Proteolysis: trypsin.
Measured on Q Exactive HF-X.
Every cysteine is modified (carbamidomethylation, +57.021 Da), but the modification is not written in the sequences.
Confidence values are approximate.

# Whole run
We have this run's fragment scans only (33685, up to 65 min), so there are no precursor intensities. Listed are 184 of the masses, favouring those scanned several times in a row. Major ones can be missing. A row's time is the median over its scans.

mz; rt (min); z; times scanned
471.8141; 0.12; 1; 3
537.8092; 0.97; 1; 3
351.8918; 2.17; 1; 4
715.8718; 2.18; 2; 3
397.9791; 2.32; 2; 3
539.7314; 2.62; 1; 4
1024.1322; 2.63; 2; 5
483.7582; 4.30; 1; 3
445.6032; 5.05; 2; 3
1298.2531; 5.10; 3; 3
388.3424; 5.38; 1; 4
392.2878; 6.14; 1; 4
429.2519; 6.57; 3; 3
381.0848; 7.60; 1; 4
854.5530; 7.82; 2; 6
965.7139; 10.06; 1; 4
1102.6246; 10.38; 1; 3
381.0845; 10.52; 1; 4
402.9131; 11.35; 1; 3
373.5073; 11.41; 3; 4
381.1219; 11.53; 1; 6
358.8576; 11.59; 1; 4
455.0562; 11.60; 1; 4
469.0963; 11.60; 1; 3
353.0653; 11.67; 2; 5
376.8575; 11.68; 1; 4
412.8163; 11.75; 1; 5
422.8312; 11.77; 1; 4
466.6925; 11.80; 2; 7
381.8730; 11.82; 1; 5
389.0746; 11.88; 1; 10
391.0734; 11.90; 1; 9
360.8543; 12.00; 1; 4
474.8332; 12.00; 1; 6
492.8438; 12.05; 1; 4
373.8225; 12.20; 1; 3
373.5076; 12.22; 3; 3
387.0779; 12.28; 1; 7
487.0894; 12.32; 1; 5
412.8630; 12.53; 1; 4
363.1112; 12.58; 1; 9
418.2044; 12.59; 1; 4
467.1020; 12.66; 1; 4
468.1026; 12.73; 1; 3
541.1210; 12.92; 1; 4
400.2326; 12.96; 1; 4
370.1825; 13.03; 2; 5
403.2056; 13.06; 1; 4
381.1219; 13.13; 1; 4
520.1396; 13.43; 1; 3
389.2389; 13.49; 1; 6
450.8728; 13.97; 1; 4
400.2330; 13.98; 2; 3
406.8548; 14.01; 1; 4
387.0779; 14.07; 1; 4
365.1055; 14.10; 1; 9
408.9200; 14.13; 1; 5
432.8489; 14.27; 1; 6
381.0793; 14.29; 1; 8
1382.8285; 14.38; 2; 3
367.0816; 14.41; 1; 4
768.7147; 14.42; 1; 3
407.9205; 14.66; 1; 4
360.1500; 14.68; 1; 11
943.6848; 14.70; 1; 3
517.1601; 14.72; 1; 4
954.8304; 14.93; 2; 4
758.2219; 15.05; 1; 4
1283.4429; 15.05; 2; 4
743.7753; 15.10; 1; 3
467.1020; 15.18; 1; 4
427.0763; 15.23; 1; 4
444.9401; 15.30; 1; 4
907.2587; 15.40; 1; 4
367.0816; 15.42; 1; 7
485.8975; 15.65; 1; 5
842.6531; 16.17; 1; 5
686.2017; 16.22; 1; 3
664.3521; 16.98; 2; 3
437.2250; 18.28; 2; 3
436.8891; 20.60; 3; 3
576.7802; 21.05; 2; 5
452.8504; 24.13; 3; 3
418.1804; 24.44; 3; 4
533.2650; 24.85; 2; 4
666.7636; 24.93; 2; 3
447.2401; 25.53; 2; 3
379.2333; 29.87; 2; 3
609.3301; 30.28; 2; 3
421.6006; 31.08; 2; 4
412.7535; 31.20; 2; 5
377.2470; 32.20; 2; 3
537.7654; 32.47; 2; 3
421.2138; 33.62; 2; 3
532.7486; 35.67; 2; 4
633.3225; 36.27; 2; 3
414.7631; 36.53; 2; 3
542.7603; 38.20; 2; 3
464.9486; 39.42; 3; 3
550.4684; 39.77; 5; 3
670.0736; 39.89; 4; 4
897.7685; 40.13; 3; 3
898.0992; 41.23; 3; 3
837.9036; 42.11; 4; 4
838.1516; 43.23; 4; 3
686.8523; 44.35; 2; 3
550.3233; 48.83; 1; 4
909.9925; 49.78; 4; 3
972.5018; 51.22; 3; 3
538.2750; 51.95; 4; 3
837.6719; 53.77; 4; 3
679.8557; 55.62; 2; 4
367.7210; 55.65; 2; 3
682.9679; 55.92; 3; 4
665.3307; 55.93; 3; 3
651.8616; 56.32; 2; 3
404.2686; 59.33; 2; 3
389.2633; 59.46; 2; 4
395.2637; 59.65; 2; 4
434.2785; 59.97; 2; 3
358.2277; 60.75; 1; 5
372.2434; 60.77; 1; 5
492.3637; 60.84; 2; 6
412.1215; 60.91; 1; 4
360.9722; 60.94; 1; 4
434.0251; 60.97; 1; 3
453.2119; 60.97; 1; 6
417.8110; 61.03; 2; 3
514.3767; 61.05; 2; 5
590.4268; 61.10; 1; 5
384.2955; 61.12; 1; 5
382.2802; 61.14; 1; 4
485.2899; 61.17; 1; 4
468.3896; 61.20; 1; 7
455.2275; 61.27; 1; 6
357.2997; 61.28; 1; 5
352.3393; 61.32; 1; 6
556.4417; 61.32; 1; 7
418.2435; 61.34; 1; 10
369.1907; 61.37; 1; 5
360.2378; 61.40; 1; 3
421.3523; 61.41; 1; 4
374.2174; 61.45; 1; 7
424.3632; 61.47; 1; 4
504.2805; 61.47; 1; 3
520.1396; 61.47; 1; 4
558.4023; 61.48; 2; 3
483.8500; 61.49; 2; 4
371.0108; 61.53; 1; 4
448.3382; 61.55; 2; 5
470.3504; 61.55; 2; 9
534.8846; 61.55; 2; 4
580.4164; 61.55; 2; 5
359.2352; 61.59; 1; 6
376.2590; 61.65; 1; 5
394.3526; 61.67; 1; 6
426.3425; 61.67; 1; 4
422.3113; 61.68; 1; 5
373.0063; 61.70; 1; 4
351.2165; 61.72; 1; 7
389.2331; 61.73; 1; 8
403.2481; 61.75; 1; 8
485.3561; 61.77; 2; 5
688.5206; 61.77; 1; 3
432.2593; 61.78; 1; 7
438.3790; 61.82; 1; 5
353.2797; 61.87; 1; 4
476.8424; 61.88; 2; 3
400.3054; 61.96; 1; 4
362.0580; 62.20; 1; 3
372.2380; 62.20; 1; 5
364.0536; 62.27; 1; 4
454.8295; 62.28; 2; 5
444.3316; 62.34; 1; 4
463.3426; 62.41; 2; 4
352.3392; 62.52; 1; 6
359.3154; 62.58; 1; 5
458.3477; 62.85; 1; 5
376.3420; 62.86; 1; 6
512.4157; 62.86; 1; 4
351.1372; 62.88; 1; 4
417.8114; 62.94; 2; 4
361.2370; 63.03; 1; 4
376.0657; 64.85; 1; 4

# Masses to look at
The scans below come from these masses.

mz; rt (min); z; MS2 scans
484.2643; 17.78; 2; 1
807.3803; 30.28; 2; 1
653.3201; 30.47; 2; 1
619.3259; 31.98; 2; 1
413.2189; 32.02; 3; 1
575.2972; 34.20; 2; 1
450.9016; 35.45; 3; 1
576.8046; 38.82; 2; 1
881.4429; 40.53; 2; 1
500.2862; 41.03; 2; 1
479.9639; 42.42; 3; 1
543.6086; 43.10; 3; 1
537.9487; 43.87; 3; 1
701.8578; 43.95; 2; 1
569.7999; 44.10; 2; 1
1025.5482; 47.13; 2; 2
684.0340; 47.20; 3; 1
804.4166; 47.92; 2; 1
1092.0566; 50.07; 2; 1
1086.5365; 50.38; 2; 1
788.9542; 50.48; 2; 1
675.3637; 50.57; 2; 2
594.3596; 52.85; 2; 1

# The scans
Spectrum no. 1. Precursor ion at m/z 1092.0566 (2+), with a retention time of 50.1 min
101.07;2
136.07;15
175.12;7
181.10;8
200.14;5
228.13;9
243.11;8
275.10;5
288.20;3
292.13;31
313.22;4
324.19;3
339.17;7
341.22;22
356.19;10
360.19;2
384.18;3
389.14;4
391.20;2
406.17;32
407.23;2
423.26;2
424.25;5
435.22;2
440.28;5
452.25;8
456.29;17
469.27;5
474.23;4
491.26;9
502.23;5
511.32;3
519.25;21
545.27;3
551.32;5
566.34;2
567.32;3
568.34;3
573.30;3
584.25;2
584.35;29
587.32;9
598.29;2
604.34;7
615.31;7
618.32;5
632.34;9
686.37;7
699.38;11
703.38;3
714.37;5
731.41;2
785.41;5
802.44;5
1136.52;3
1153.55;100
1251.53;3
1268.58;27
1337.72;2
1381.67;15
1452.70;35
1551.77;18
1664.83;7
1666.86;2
Proposed peptides:
* YQNLLVAIDPNQDDQPALR 99%
Fragment matches: imm. Q 101.07 | imm. Y 136.07 | y(1) 175.12 | internal NL-28 200.14 | internal NL 228.13 | internal QN 243.11 | b(2)-17 275.10 | y(2) 288.20 | b(2) 292.13 | internal NLL 341.22 | internal QNL 356.19 | b(3)-17 389.14 | b(3) 406.17 | internal NLLV 440.28 | y(4) 456.29 | internal QNLL 469.27 | a(4) 491.26 | b(4)-17 502.23 | b(4) 519.25 | y(5)-17 567.32 | y(5) 584.35 | a(5) 604.34 | b(5)-17 615.31 | b(5) 632.34 | y(6) 699.38 | b(6)-17 714.37 | b(6) 731.41 | b(7) 802.44 | y(10)-17 1136.52 | y(10) 1153.55 | y(11) 1268.58 | y(12) 1381.67 | y(13) 1452.70 | y(14) 1551.77

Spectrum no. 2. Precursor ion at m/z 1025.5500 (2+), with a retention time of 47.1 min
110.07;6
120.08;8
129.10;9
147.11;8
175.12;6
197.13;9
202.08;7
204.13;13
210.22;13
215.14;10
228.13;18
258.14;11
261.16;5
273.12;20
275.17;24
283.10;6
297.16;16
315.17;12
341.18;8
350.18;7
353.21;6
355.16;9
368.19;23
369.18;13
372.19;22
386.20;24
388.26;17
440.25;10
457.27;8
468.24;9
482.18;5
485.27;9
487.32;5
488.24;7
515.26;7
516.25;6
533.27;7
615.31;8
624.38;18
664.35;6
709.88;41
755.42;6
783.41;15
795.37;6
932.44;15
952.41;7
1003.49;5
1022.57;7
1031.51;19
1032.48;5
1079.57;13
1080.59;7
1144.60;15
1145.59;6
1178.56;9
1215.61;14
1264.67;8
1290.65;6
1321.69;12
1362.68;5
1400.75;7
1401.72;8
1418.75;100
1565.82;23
Proposed peptides:
* LNSAVFPGGQGGPLMHVIAGK 98%
Fragment matches: imm. H 110.07 | imm. F 120.08 | y(1)-18 129.10 | y(1) 147.11 | internal NS 202.08 | y(2) 204.13 | b(2) 228.13 | y(3)-17 258.14 | internal NSA 273.12 | y(3) 275.17 | b(3)-18 297.16 | b(3) 315.17 | b(4)-18 368.19 | b(4)-17 369.18 | internal NSAV 372.19 | b(4) 386.20 | y(4) 388.26 | a(5) 457.27 | b(5)-17 468.24 | b(5) 485.27 | y(5) 487.32 | b(6)-17 615.31 | y(6) 624.38 | y(15)^2 709.88 | y(7) 755.42 | y(16)^2 783.41 | y(10) 1022.57 | y(13) 1264.67 | y(14) 1321.69 | y(15)-17 1401.72 | y(15) 1418.75 | y(16) 1565.82

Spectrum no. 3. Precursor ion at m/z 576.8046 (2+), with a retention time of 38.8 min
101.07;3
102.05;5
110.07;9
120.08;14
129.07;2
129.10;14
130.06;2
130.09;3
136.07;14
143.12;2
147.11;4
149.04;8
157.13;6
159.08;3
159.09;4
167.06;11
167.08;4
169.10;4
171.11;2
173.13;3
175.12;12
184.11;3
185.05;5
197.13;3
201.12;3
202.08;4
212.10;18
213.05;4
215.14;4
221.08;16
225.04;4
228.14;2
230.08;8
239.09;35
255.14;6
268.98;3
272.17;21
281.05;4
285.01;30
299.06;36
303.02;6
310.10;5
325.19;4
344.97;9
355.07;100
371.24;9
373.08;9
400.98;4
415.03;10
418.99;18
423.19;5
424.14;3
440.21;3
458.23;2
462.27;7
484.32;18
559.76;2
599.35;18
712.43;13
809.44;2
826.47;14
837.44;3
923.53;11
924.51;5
Proposed peptides:
* DNPNLDIVPR 99%
Fragment matches: y(1) 175.12 | a(2) 202.08 | b(2)-17 213.05 | b(2) 230.08 | y(2)-17 255.14 | y(2) 272.17 | b(3)-17 310.10 | internal PNL 325.19 | y(3) 371.24 | b(4)-17 424.14 | internal PNLD 440.21 | y(8)^2 462.27 | y(4) 484.32 | y(5) 599.35 | y(6) 712.43 | y(7)-17 809.44 | y(7) 826.47 | y(8) 923.53

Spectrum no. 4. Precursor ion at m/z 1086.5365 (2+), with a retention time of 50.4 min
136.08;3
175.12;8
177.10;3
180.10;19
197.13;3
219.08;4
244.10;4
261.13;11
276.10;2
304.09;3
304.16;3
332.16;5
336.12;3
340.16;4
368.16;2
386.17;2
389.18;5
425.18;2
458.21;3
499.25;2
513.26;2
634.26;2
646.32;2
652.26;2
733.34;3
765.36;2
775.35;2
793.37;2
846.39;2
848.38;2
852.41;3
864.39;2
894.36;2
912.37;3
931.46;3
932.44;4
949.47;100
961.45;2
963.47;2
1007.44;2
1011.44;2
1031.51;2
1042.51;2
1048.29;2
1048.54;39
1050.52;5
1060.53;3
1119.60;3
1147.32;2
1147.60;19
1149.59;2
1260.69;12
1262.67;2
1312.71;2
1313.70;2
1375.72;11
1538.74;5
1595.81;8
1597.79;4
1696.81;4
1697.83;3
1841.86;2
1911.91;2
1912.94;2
Proposed peptides:
* LM(+15.99)AGSTGYDLVVPSSNFLER 99%
Fragment matches: imm. Y 136.08 | y(1) 175.12 | b(2)-64 197.13 | internal M(+15.99)A 219.08 | b(2) 261.13 | internal M(+15.99)AG 276.10 | y(2) 304.16 | b(3) 332.16 | internal GYD 336.12 | internal PSSN 386.17 | b(4) 389.18 | b(5)-18 458.21 | b(6)-64 513.26 | b(9)-64 848.38 | y(7) 852.41 | b(9)-18 894.36 | b(9) 912.37 | y(8)-18 931.46 | y(8)-17 932.44 | y(8) 949.47 | b(10)-18 1007.44 | y(9)-17 1031.51 | y(9) 1048.54 | b(11)-64 1060.53 | y(10) 1147.60 | y(11) 1260.69 | y(12) 1375.72 | y(14) 1595.81

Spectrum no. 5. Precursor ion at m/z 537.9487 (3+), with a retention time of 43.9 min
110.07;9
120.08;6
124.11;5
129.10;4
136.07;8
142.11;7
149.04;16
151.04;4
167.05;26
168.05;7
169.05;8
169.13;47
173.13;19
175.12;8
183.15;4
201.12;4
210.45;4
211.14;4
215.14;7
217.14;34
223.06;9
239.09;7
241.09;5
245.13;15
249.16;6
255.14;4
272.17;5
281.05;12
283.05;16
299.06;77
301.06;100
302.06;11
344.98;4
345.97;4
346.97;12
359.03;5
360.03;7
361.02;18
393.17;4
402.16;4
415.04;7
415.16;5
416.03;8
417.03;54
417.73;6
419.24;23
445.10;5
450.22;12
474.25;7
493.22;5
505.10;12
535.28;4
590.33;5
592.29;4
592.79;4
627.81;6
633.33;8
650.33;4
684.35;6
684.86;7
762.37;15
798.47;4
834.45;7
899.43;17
Proposed peptides:
* LMLANGLHEVDFPR 99%
Fragment matches: imm. H 110.07 | imm. F 120.08 | y(1) 175.12 | a(2) 217.14 | b(2) 245.13 | y(2)-17 255.14 | y(2) 272.17 | y(3) 419.24 | y(7)^2 450.22 | y(9)^2 535.28 | y(10)^2 592.29 | y(10)^2 iso1 592.79 | y(11)^2 627.81 | y(5) 633.33 | y(12)^2 684.35 | y(12)^2 iso1 684.86 | y(6) 762.37 | y(7) 899.43

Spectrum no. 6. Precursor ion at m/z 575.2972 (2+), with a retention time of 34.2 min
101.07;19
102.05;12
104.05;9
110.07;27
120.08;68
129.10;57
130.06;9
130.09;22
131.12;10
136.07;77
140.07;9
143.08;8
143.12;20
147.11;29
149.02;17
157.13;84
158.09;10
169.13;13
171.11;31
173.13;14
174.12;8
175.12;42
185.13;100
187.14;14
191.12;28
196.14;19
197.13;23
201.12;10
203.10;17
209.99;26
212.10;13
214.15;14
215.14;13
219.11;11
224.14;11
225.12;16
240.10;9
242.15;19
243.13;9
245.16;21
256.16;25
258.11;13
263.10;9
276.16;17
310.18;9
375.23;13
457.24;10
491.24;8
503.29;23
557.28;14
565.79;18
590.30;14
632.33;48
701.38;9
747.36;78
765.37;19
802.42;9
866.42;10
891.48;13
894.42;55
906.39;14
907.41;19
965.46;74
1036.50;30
Proposed peptides:
* LAAFDEQVTR 99%
Fragment matches: imm. Q 101.07 | imm. E 102.05 | imm. F 120.08 | internal AA 143.08 | a(2) 157.13 | y(1)-17 158.09 | internal VT-28 173.13 | y(1) 175.12 | b(2) 185.13 | internal AF-28 191.12 | internal VT 201.12 | internal AF 219.11 | internal EQ-18 240.10 | b(3) 256.16 | internal EQ 258.11 | internal FD 263.10 | y(2) 276.16 | y(3) 375.23 | y(4) 503.29 | y(5) 632.33 | y(6) 747.36 | y(7) 894.42 | y(8) 965.46 | y(9) 1036.50

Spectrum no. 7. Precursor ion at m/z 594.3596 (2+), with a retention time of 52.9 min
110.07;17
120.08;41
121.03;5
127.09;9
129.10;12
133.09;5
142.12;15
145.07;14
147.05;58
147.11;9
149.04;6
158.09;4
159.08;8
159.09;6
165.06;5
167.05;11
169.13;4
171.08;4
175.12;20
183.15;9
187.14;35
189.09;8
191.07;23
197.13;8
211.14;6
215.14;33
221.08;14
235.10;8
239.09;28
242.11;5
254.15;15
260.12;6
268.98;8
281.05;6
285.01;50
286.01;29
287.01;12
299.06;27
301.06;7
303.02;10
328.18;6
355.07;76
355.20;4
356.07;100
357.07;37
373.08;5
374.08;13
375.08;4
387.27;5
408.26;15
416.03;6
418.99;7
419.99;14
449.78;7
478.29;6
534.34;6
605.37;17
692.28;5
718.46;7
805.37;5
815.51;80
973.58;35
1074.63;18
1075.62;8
Proposed peptides:
* ITGTPLAFLVR 99%
Fragment matches: imm. F 120.08 | y(1)-17 158.09 | y(1) 175.12 | a(2) 187.14 | b(2)-18 197.13 | b(2) 215.14 | internal TGT-18 242.11 | b(3)-18 254.15 | internal TGT 260.12 | b(4)-18 355.20 | y(3) 387.27 | y(7)^2 408.26 | y(8)-18^2 449.78 | y(9)-18^2 478.29 | y(4) 534.34 | y(5) 605.37 | y(6) 718.46 | y(7) 815.51 | y(9) 973.58 | y(10) 1074.63

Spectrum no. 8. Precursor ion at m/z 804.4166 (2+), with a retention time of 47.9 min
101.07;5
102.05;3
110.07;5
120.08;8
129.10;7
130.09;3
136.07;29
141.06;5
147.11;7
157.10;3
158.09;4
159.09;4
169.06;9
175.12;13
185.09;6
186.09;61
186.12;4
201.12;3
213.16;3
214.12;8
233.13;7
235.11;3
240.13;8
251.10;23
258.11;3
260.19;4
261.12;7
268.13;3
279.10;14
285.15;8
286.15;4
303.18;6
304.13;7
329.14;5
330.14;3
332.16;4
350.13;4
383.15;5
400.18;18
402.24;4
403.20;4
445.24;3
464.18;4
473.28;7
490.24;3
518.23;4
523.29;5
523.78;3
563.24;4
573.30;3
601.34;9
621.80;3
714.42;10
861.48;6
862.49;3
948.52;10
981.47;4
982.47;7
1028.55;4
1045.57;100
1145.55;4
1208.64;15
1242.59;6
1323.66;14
Proposed peptides:
* ANVDYPSFLQAVQR 99%
Fragment matches: imm. Q 101.07 | imm. F 120.08 | imm. Y 136.07 | internal PS-28 157.10 | a(2) 158.09 | b(2)-17 169.06 | y(1) 175.12 | internal PS 185.09 | b(2) 186.09 | internal NV-28 186.12 | internal NV 214.12 | internal YP-28 233.13 | internal SF 235.11 | internal DY-28 251.10 | internal YP 261.12 | b(3)-17 268.13 | internal DY 279.10 | b(3) 285.15 | y(2)-17 286.15 | y(2) 303.18 | internal NVD 329.14 | internal PSF 332.16 | b(4)-17 383.15 | b(4) 400.18 | y(3) 402.24 | internal PSFL 445.24 | y(4) 473.28 | y(9)^2 523.29 | b(5) 563.24 | internal PSFLQ 573.30 | y(6) 714.42 | y(8) 948.52 | y(9)-17 1028.55 | y(9) 1045.57 | y(10) 1208.64 | y(11) 1323.66

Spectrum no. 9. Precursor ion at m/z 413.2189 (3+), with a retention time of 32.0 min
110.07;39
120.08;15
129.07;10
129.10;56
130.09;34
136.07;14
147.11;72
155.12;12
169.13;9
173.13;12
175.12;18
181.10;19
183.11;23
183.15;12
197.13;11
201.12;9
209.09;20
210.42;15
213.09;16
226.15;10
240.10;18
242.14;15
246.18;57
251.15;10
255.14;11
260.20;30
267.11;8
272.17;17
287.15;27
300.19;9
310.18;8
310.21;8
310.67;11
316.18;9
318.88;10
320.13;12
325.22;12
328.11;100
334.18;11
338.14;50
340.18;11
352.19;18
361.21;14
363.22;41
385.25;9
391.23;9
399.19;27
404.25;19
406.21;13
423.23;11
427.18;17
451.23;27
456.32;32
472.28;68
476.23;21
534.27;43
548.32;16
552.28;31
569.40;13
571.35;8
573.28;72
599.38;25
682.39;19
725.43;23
Proposed peptides:
* AEHLTLPDDVK 99%
Fragment matches: imm. H 110.07 | y(1)-18 129.10 | y(1)-17 130.09 | y(1) 147.11 | y(2) 246.18 | y(5)^2 287.15 | b(3)-18 320.13 | internal PDD 328.11 | internal HLT-18 334.18 | b(3) 338.14 | internal HLT 352.19 | y(3) 361.21 | a(4) 423.23 | internal PDDV 427.18 | b(4) 451.23 | y(4) 476.23 | b(5)-18 534.27 | b(5) 552.28 | y(5) 573.28

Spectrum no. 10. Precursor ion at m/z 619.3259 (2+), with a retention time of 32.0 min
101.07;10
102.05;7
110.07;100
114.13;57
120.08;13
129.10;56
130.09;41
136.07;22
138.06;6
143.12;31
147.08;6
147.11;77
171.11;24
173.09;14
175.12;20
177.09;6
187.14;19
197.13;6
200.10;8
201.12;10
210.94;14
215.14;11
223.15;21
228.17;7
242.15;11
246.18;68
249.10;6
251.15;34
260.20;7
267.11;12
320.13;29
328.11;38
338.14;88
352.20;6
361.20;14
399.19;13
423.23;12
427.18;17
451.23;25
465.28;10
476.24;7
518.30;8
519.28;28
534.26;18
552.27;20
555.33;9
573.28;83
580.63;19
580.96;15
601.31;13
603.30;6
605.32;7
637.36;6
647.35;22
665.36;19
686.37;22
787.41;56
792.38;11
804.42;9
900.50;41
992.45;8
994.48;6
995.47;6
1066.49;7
Same neutral mass as scan 9, at another charge and at about the same time. Shared peaks include scan 9's b(3), b(4), b(5), y(1), y(2), y(3), y(4) and y(5).
Proposed peptides:
* AEHLTLPDDVK 99%
Fragment matches: imm. E 102.05 | imm. H 110.07 | y(1)-18 129.10 | y(1)-17 130.09 | y(1) 147.11 | a(2) 173.09 | internal LT-28 187.14 | internal LT-18 197.13 | internal LT 215.14 | internal HL-28 223.15 | y(2)-18 228.17 | y(2) 246.18 | internal EH-18 249.10 | internal HL 251.15 | internal EH 267.11 | b(3)-18 320.13 | internal PDD 328.11 | b(3) 338.14 | internal HLT 352.20 | y(3) 361.20 | a(4) 423.23 | internal PDDV 427.18 | b(4) 451.23 | internal HLTL 465.28 | y(4) 476.24 | y(9)^2 519.28 | b(5)-18 534.26 | b(5) 552.27 | y(5) 573.28 | b(6)-18 647.35 | b(6) 665.36 | y(6) 686.37 | y(7) 787.41 | y(8) 900.50

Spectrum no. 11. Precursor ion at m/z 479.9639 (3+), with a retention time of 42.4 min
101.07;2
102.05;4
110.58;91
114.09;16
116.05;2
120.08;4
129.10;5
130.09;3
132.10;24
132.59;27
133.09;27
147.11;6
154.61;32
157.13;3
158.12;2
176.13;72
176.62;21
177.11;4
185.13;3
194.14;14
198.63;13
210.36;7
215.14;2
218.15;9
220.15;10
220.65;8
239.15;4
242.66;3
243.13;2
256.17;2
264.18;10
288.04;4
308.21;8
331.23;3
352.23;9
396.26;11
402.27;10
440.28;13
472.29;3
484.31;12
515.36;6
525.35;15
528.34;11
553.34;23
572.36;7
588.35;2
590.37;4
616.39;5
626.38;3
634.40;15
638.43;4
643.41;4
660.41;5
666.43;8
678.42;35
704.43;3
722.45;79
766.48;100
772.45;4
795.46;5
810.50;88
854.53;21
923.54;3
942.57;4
Proposed peptides:
* VRPSILEQIAIAK 90%
Fragment matches: imm. Q 101.07 | imm. E 102.05 | b(2)-17^2 120.08 | y(1)-18 129.10 | y(1)-17 130.09 | y(1) 147.11 | y(2) 218.15 | b(2)-17 239.15 | b(2) 256.17 | y(3) 331.23 | y(4) 402.27 | y(5) 515.36 | a(5) 525.35 | b(5) 553.34 | y(6)-17 626.38 | a(6) 638.43 | y(6) 643.41 | b(6) 666.43 | y(7) 772.45 | b(7) 795.46 | b(8) 923.54

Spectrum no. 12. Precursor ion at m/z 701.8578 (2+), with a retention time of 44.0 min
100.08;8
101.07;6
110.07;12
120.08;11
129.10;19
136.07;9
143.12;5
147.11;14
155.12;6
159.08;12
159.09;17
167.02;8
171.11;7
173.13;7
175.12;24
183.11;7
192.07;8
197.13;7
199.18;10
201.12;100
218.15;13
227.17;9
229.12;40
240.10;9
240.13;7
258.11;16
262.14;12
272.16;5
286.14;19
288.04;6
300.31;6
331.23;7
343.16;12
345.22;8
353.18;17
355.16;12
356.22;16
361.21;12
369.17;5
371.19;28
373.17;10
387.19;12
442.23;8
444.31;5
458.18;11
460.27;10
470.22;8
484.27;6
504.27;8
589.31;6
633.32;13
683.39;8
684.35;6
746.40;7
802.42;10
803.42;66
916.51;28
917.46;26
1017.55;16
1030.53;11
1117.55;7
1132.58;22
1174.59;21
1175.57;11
Proposed peptides:
* DLGSLDVNEVVDK 99%
Fragment matches: y(1)-18 129.10 | y(1) 147.11 | a(2) 201.12 | b(2) 229.12 | y(2) 262.14 | b(3) 286.14 | internal VNE 343.16 | b(4)-18 355.16 | y(3) 361.21 | b(4) 373.17 | internal DVNE 458.18 | y(4) 460.27 | y(5) 589.31 | y(7) 802.42 | y(8) 917.46 | y(9) 1030.53 | y(10) 1117.55 | y(11) 1174.59
Probably co-isolated: TGLDTLGIETVER, charge 2, m/z 702.37; its peaks: b(2) 159.08 | y(1) 175.12 | b(3) 272.16 | b(4) 387.19 | y(4) 504.27 | y(5) 633.32 | y(6) 746.40 | y(7) 803.42 | y(8) 916.51 | y(9) 1017.55 | y(10) 1132.58

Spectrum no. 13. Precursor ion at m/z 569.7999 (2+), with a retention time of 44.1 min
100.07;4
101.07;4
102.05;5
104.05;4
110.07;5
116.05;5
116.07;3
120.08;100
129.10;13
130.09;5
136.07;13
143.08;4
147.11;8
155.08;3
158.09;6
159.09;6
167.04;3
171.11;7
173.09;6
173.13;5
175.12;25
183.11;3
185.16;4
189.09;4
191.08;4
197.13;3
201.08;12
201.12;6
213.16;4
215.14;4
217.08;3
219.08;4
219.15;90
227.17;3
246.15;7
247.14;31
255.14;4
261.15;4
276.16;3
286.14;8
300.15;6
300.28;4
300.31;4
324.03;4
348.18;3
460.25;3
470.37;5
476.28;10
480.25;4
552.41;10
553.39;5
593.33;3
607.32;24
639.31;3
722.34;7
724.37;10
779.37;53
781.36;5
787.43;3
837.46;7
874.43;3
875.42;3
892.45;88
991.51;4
Proposed peptides:
* FVLGDMTVTR 99%
Fragment matches: imm. M 104.05 | imm. F 120.08 | y(1)-17 158.09 | internal LG 171.11 | internal TV-28 173.13 | y(1) 175.12 | internal TV-18 183.11 | internal VL-28 185.16 | internal TV 201.12 | internal VL 213.16 | a(2) 219.15 | b(2) 247.14 | y(2) 276.16 | internal LGD 286.14 | y(4) 476.28 | y(5) 607.32 | y(7) 779.37 | y(8)-18 874.43 | y(8)-17 875.42 | y(8) 892.45 | y(9) 991.51

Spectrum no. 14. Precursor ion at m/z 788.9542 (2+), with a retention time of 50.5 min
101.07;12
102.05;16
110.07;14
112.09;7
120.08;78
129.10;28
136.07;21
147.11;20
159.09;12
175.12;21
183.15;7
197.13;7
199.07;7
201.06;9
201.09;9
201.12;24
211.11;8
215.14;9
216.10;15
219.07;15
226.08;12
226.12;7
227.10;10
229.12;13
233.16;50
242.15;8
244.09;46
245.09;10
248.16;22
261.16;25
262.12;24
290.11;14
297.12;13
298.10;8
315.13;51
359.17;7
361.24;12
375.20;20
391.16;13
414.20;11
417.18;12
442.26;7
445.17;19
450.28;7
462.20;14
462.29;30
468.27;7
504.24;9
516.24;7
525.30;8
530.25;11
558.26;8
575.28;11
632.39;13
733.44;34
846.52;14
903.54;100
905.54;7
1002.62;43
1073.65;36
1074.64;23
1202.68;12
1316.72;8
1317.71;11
Proposed peptides:
* LFNEAVGLTGITLTK 99%
Fragment matches: imm. E 102.05 | imm. F 120.08 | y(1)-18 129.10 | y(1) 147.11 | internal LT-18 197.13 | internal EA 201.09 | internal LT 215.14 | internal NE-28 216.10 | internal NE-18 226.08 | a(2) 233.16 | internal NE 244.09 | y(2) 248.16 | b(2) 261.16 | internal FN 262.12 | internal NEA-18 297.12 | internal NEA 315.13 | y(3) 361.24 | b(3) 375.20 | internal FNE 391.16 | internal NEAV 414.20 | internal FNEA 462.20 | y(4) 462.29 | b(4) 504.24 | b(5)-17 558.26 | b(5) 575.28 | y(6) 632.39 | y(7) 733.44 | y(8) 846.52 | y(9) 903.54 | y(10) 1002.62 | y(11) 1073.65 | y(12) 1202.68 | y(13) 1316.72 | y(13) iso1 1317.71

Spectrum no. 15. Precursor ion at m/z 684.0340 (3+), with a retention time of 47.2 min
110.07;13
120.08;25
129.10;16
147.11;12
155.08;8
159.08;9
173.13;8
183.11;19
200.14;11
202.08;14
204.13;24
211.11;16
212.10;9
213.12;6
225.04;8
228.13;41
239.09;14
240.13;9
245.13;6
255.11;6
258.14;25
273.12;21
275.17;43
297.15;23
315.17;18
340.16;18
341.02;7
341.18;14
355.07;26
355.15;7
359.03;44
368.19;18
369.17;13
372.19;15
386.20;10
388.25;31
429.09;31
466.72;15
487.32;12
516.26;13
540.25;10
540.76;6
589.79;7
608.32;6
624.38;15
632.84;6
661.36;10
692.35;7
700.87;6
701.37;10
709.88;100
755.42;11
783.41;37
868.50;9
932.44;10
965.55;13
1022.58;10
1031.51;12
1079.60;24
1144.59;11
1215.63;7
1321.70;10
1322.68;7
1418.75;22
Same neutral mass as scan 2, in a different charge state and at about the same time. Recurring here: that scan's y(5), y(6), y(7), y(10), y(14), y(15), y(15)^2 and y(16)^2.
Proposed peptides:
* LNSAVFPGGQGGPLMHVIAGK 99%
Fragment matches: imm. H 110.07 | imm. F 120.08 | y(1)-18 129.10 | y(1) 147.11 | internal PG 155.08 | internal SA 159.08 | a(2) 200.14 | internal NS 202.08 | y(2) 204.13 | b(2)-17 211.11 | internal PGG 212.10 | b(2) 228.13 | internal FP 245.13 | internal NSA-18 255.11 | y(3)-17 258.14 | internal NSA 273.12 | y(3) 275.17 | b(3)-18 297.15 | b(3) 315.17 | internal PGGQ 340.16 | b(4)-18 368.19 | b(4)-17 369.17 | internal NSAV 372.19 | b(4) 386.20 | y(4) 388.25 | y(5) 487.32 | y(19)^3 608.32 | y(6) 624.38 | y(13)^2 632.84 | y(14)^2 661.36 | y(15)-17^2 701.37 | y(15)^2 709.88 | y(7) 755.42 | y(16)^2 783.41 | y(8) 868.50 | y(9) 965.55 | y(10) 1022.58 | y(11) 1079.60 | y(14) 1321.70 | y(15) 1418.75

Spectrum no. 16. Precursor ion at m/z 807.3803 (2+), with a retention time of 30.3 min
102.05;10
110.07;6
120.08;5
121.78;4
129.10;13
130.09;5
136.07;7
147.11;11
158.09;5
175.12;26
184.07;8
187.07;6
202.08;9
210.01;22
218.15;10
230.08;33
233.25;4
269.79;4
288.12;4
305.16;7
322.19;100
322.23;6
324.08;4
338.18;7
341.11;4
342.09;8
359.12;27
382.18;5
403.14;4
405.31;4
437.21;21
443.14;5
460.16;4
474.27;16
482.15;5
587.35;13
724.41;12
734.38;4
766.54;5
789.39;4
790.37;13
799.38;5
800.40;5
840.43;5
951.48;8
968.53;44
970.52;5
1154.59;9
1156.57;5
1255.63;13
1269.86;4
Proposed peptides:
* NDETGEPFHIQQAK 99%
Fragment matches: imm. E 102.05 | imm. H 110.07 | imm. F 120.08 | y(1)-18 129.10 | y(1)-17 130.09 | y(1) 147.11 | internal GE 187.07 | a(2) 202.08 | y(2) 218.15 | b(2) 230.08 | internal ETG 288.12 | b(3)-18 341.11 | b(3)-17 342.09 | b(3) 359.12 | internal PFH 382.18 | b(4)-17 443.14 | b(4) 460.16 | y(4) 474.27 | y(5) 587.35 | y(6) 724.41 | y(8) 968.53 | y(10) 1154.59 | y(11) 1255.63

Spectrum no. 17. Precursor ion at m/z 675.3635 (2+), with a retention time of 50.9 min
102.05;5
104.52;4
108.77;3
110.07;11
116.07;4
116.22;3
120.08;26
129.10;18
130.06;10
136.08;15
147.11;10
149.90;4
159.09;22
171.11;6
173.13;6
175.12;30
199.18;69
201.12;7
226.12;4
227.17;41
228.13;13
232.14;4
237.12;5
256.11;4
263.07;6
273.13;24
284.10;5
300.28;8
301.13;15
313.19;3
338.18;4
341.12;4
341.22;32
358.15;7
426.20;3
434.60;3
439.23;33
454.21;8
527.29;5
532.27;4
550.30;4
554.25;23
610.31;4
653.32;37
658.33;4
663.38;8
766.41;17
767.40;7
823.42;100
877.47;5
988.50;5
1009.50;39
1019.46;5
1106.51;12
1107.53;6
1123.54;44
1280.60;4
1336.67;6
Proposed peptides:
* LLNWGLVDTYR 99%
Fragment matches: imm. Y 136.08 | imm. W 159.09 | internal GL 171.11 | y(1) 175.12 | a(2) 199.18 | b(2) 227.17 | internal LN 228.13 | internal NW-28 273.13 | internal NW 301.13 | y(2) 338.18 | b(3) 341.22 | internal NWG 358.15 | y(3) 439.23 | b(4) 527.29 | y(4) 554.25 | y(10)-17^2 610.31 | y(5) 653.32 | y(6) 766.41 | y(7) 823.42 | y(8) 1009.50 | y(9)-17 1106.51 | y(9) 1123.54

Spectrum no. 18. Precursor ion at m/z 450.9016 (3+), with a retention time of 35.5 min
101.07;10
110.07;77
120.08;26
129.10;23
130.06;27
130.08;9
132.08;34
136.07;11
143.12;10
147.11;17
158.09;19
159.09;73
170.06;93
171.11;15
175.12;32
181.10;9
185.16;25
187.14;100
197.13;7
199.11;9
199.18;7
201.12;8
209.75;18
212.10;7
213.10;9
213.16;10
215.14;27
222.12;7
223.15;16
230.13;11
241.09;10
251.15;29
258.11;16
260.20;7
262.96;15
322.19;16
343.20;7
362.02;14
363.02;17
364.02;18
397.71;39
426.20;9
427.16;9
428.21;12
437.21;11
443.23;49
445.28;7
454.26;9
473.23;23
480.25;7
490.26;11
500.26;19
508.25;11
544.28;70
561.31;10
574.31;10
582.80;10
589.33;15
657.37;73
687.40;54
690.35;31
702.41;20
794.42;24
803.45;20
Proposed peptides:
* WAADIHITPNGR 99%
Fragment matches: imm. H 110.07 | y(1)-17 158.09 | imm. W 159.09 | y(1) 175.12 | y(4)^2 222.12 | a(2) 230.13 | internal AAD 258.11 | y(7)^2 397.71 | y(4)-17 426.20 | internal ADIH 437.21 | y(4) 443.23 | y(8)^2 454.26 | y(5) 544.28 | y(11)^2 582.80 | y(6) 657.37 | y(7) 794.42

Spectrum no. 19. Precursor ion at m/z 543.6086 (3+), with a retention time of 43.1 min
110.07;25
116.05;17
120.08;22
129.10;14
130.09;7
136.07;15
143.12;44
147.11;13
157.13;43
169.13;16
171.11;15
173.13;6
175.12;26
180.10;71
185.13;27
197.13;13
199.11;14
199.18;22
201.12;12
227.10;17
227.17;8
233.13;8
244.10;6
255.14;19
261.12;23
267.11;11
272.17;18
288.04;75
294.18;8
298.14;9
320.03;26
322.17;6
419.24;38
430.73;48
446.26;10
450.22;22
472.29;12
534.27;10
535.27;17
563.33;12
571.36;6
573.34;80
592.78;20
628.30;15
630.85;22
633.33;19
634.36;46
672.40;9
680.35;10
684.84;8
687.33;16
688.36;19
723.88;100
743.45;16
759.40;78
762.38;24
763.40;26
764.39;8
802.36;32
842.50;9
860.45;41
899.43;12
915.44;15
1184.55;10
Against scan 5, this peptide measures about 16.98 Da heavier. Recurring here: scan 5's y(1), y(2), y(3), y(5), y(6), y(7), y(7)^2 and y(9)^2.
Proposed peptides:
* LM(+15.99)LAN(+0.98)GLHEVDFPR 99%
Fragment matches: imm. H 110.07 | imm. F 120.08 | y(1) 175.12 | b(2)-64 197.13 | a(2) 233.13 | y(2)-17 255.14 | b(2) 261.12 | y(2) 272.17 | y(3) 419.24 | y(7)^2 450.22 | y(4) 534.27 | y(9)^2 535.27 | y(10)^2 592.78 | y(11)^2 628.30 | y(5) 633.33 | y(12)^2 684.84 | y(6) 762.38 | y(7) 899.43 | y(10) 1184.55

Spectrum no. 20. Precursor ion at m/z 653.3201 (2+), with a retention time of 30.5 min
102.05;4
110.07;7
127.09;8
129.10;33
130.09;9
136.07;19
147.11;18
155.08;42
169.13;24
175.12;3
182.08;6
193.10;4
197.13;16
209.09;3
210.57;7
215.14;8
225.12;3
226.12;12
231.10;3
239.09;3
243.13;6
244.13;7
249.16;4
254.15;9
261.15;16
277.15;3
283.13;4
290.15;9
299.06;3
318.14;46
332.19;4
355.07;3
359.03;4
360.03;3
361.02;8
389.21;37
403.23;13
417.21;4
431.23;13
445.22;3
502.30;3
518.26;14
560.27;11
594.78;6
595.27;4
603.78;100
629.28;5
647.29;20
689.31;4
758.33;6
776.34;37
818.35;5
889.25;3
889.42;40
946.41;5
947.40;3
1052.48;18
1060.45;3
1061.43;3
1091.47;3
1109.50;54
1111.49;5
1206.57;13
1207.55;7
Proposed peptides:
* VPGYLEEEGANK 99%
Fragment matches: imm. E 102.05 | internal PG-28 127.09 | y(1)-18 129.10 | y(1)-17 130.09 | imm. Y 136.07 | y(1) 147.11 | internal PG 155.08 | a(2) 169.13 | b(2) 197.13 | internal LE-28 215.14 | internal LE-18 225.12 | internal LE 243.13 | y(2)-17 244.13 | internal YL-28 249.16 | b(3) 254.15 | y(2) 261.15 | internal YL 277.15 | internal PGY 318.14 | y(3) 332.19 | y(4) 389.21 | b(4) 417.21 | internal PGYL 431.23 | y(8)^2 445.22 | y(5) 518.26 | internal PGYLE 560.27 | y(11)-18^2 594.78 | y(11)-17^2 595.27 | y(11)^2 603.78 | y(6)-18 629.28 | y(6) 647.29 | internal PGYLEE 689.31 | y(7)-18 758.33 | y(7) 776.34 | y(8) 889.42 | y(9) 1052.48 | y(10) 1109.50

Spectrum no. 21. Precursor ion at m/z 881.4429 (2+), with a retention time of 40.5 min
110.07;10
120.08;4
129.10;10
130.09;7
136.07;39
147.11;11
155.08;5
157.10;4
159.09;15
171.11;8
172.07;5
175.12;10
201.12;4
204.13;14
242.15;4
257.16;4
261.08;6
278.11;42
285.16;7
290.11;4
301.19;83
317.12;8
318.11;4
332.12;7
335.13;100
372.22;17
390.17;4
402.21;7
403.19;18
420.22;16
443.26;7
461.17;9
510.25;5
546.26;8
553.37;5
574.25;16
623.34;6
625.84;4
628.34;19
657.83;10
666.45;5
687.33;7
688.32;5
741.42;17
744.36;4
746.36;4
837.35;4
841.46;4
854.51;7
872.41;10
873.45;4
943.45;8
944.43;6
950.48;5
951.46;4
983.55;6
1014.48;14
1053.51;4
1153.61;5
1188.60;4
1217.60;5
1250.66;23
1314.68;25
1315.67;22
Proposed peptides:
* YNGLPSM(+15.99)EILGQAAPGK 99%
Fragment matches: y(1)-18 129.10 | y(1)-17 130.09 | imm. Y 136.07 | y(1) 147.11 | internal PG 155.08 | internal GL 171.11 | internal NG 172.07 | y(2) 204.13 | b(2)-17 261.08 | b(2) 278.11 | internal NGL 285.16 | y(3) 301.19 | b(3)-18 317.12 | b(3)-17 318.11 | internal PSM(+15.99) 332.12 | b(3) 335.13 | y(4) 372.22 | internal M(+15.99)EI 390.17 | y(5) 443.26 | internal PSM(+15.99)E 461.17 | internal PSM(+15.99)EI 574.25 | y(13)-64^2 625.84 | y(7) 628.34 | y(13)^2 657.83 | internal PSM(+15.99)EIL 687.33 | y(8) 741.42 | y(9) 854.51 | y(10) 983.55 | y(12)-64 1153.61 | y(12) 1217.60 | y(13)-64 1250.66

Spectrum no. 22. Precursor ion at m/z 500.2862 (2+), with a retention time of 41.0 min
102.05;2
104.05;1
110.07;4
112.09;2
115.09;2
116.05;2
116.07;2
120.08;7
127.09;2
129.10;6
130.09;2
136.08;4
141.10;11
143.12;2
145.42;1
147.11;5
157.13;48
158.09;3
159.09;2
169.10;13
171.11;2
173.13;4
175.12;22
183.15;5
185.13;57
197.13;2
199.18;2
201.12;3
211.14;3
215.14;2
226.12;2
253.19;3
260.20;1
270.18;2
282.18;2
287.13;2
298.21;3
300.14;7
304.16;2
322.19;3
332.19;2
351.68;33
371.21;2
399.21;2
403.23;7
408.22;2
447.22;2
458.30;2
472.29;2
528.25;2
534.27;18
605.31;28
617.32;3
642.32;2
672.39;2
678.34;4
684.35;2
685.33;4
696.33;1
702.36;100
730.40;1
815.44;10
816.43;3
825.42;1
Proposed peptides:
* ALLPAMVER 99%
Fragment matches: imm. E 102.05 | imm. M 104.05 | imm. R-17 112.09 | internal PA-28 141.10 | a(2) 157.13 | y(1)-17 158.09 | internal PA 169.10 | y(1) 175.12 | internal LP-28 183.15 | b(2) 185.13 | internal LP 211.14 | internal LPA 282.18 | y(2)-17 287.13 | b(3) 298.21 | internal PAM 300.14 | y(2) 304.16 | y(6)^2 351.68 | internal PAMV 399.21 | y(3) 403.23 | y(7)^2 408.22 | internal PAMVE 528.25 | y(4) 534.27 | y(5) 605.31 | y(6)-18 684.35 | y(6)-17 685.33 | y(6) 702.36 | y(7) 815.44

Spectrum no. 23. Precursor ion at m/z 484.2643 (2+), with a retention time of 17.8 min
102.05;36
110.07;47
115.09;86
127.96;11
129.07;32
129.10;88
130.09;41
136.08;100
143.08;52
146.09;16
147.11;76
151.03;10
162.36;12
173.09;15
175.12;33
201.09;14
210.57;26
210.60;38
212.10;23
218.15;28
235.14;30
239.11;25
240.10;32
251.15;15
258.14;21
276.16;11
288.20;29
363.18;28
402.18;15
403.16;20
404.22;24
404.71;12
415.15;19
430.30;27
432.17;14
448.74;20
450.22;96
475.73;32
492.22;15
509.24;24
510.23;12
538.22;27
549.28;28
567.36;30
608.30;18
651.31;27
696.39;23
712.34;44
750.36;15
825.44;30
Proposed peptides:
* AAEEHLVAK 99%
Fragment matches: imm. E 102.05 | imm. H 110.07 | a(2) 115.09 | y(1)-18 129.10 | y(1)-17 130.09 | b(2) 143.08 | y(1) 147.11 | y(2) 218.15 | y(7)-18^2 404.22 | y(7)-17^2 404.71 | y(4) 430.30 | y(8)^2 448.74 | internal EEHL 509.24 | a(5) 510.23 | b(5) 538.22 | y(5) 567.36 | b(6) 651.31 | y(6) 696.39 | b(7) 750.36 | y(7) 825.44

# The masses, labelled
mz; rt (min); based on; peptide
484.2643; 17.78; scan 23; AAEEHLVAK
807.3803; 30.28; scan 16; NDETGEPFHIQQAK
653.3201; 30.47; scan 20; VPGYLEEEGANK
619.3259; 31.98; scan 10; AEHLTLPDDVK
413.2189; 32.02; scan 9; AEHLTLPDDVK
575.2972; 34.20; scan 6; LAAFDEQVTR
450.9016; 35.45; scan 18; WAADIHITPNGR
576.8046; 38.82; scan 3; DNPNLDIVPR
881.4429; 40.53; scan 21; YNGLPSM(+15.99)EILGQAAPGK
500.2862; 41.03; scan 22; ALLPAMVER
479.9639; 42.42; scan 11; VRPSILEQIAIAK
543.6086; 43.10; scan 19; LM(+15.99)LAN(+0.98)GLHEVDFPR
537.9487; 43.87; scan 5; LMLANGLHEVDFPR
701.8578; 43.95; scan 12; DLGSLDVNEVVDK
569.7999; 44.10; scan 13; FVLGDMTVTR
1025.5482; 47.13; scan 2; LNSAVFPGGQGGPLMHVIAGK
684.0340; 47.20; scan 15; LNSAVFPGGQGGPLMHVIAGK
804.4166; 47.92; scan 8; ANVDYPSFLQAVQR
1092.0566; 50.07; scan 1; YQNLLVAIDPNQDDQPALR
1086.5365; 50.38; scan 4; LM(+15.99)AGSTGYDLVVPSSNFLER
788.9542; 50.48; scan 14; LFNEAVGLTGITLTK
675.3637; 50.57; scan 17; LLNWGLVDTYR
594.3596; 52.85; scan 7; ITGTPLAFLVR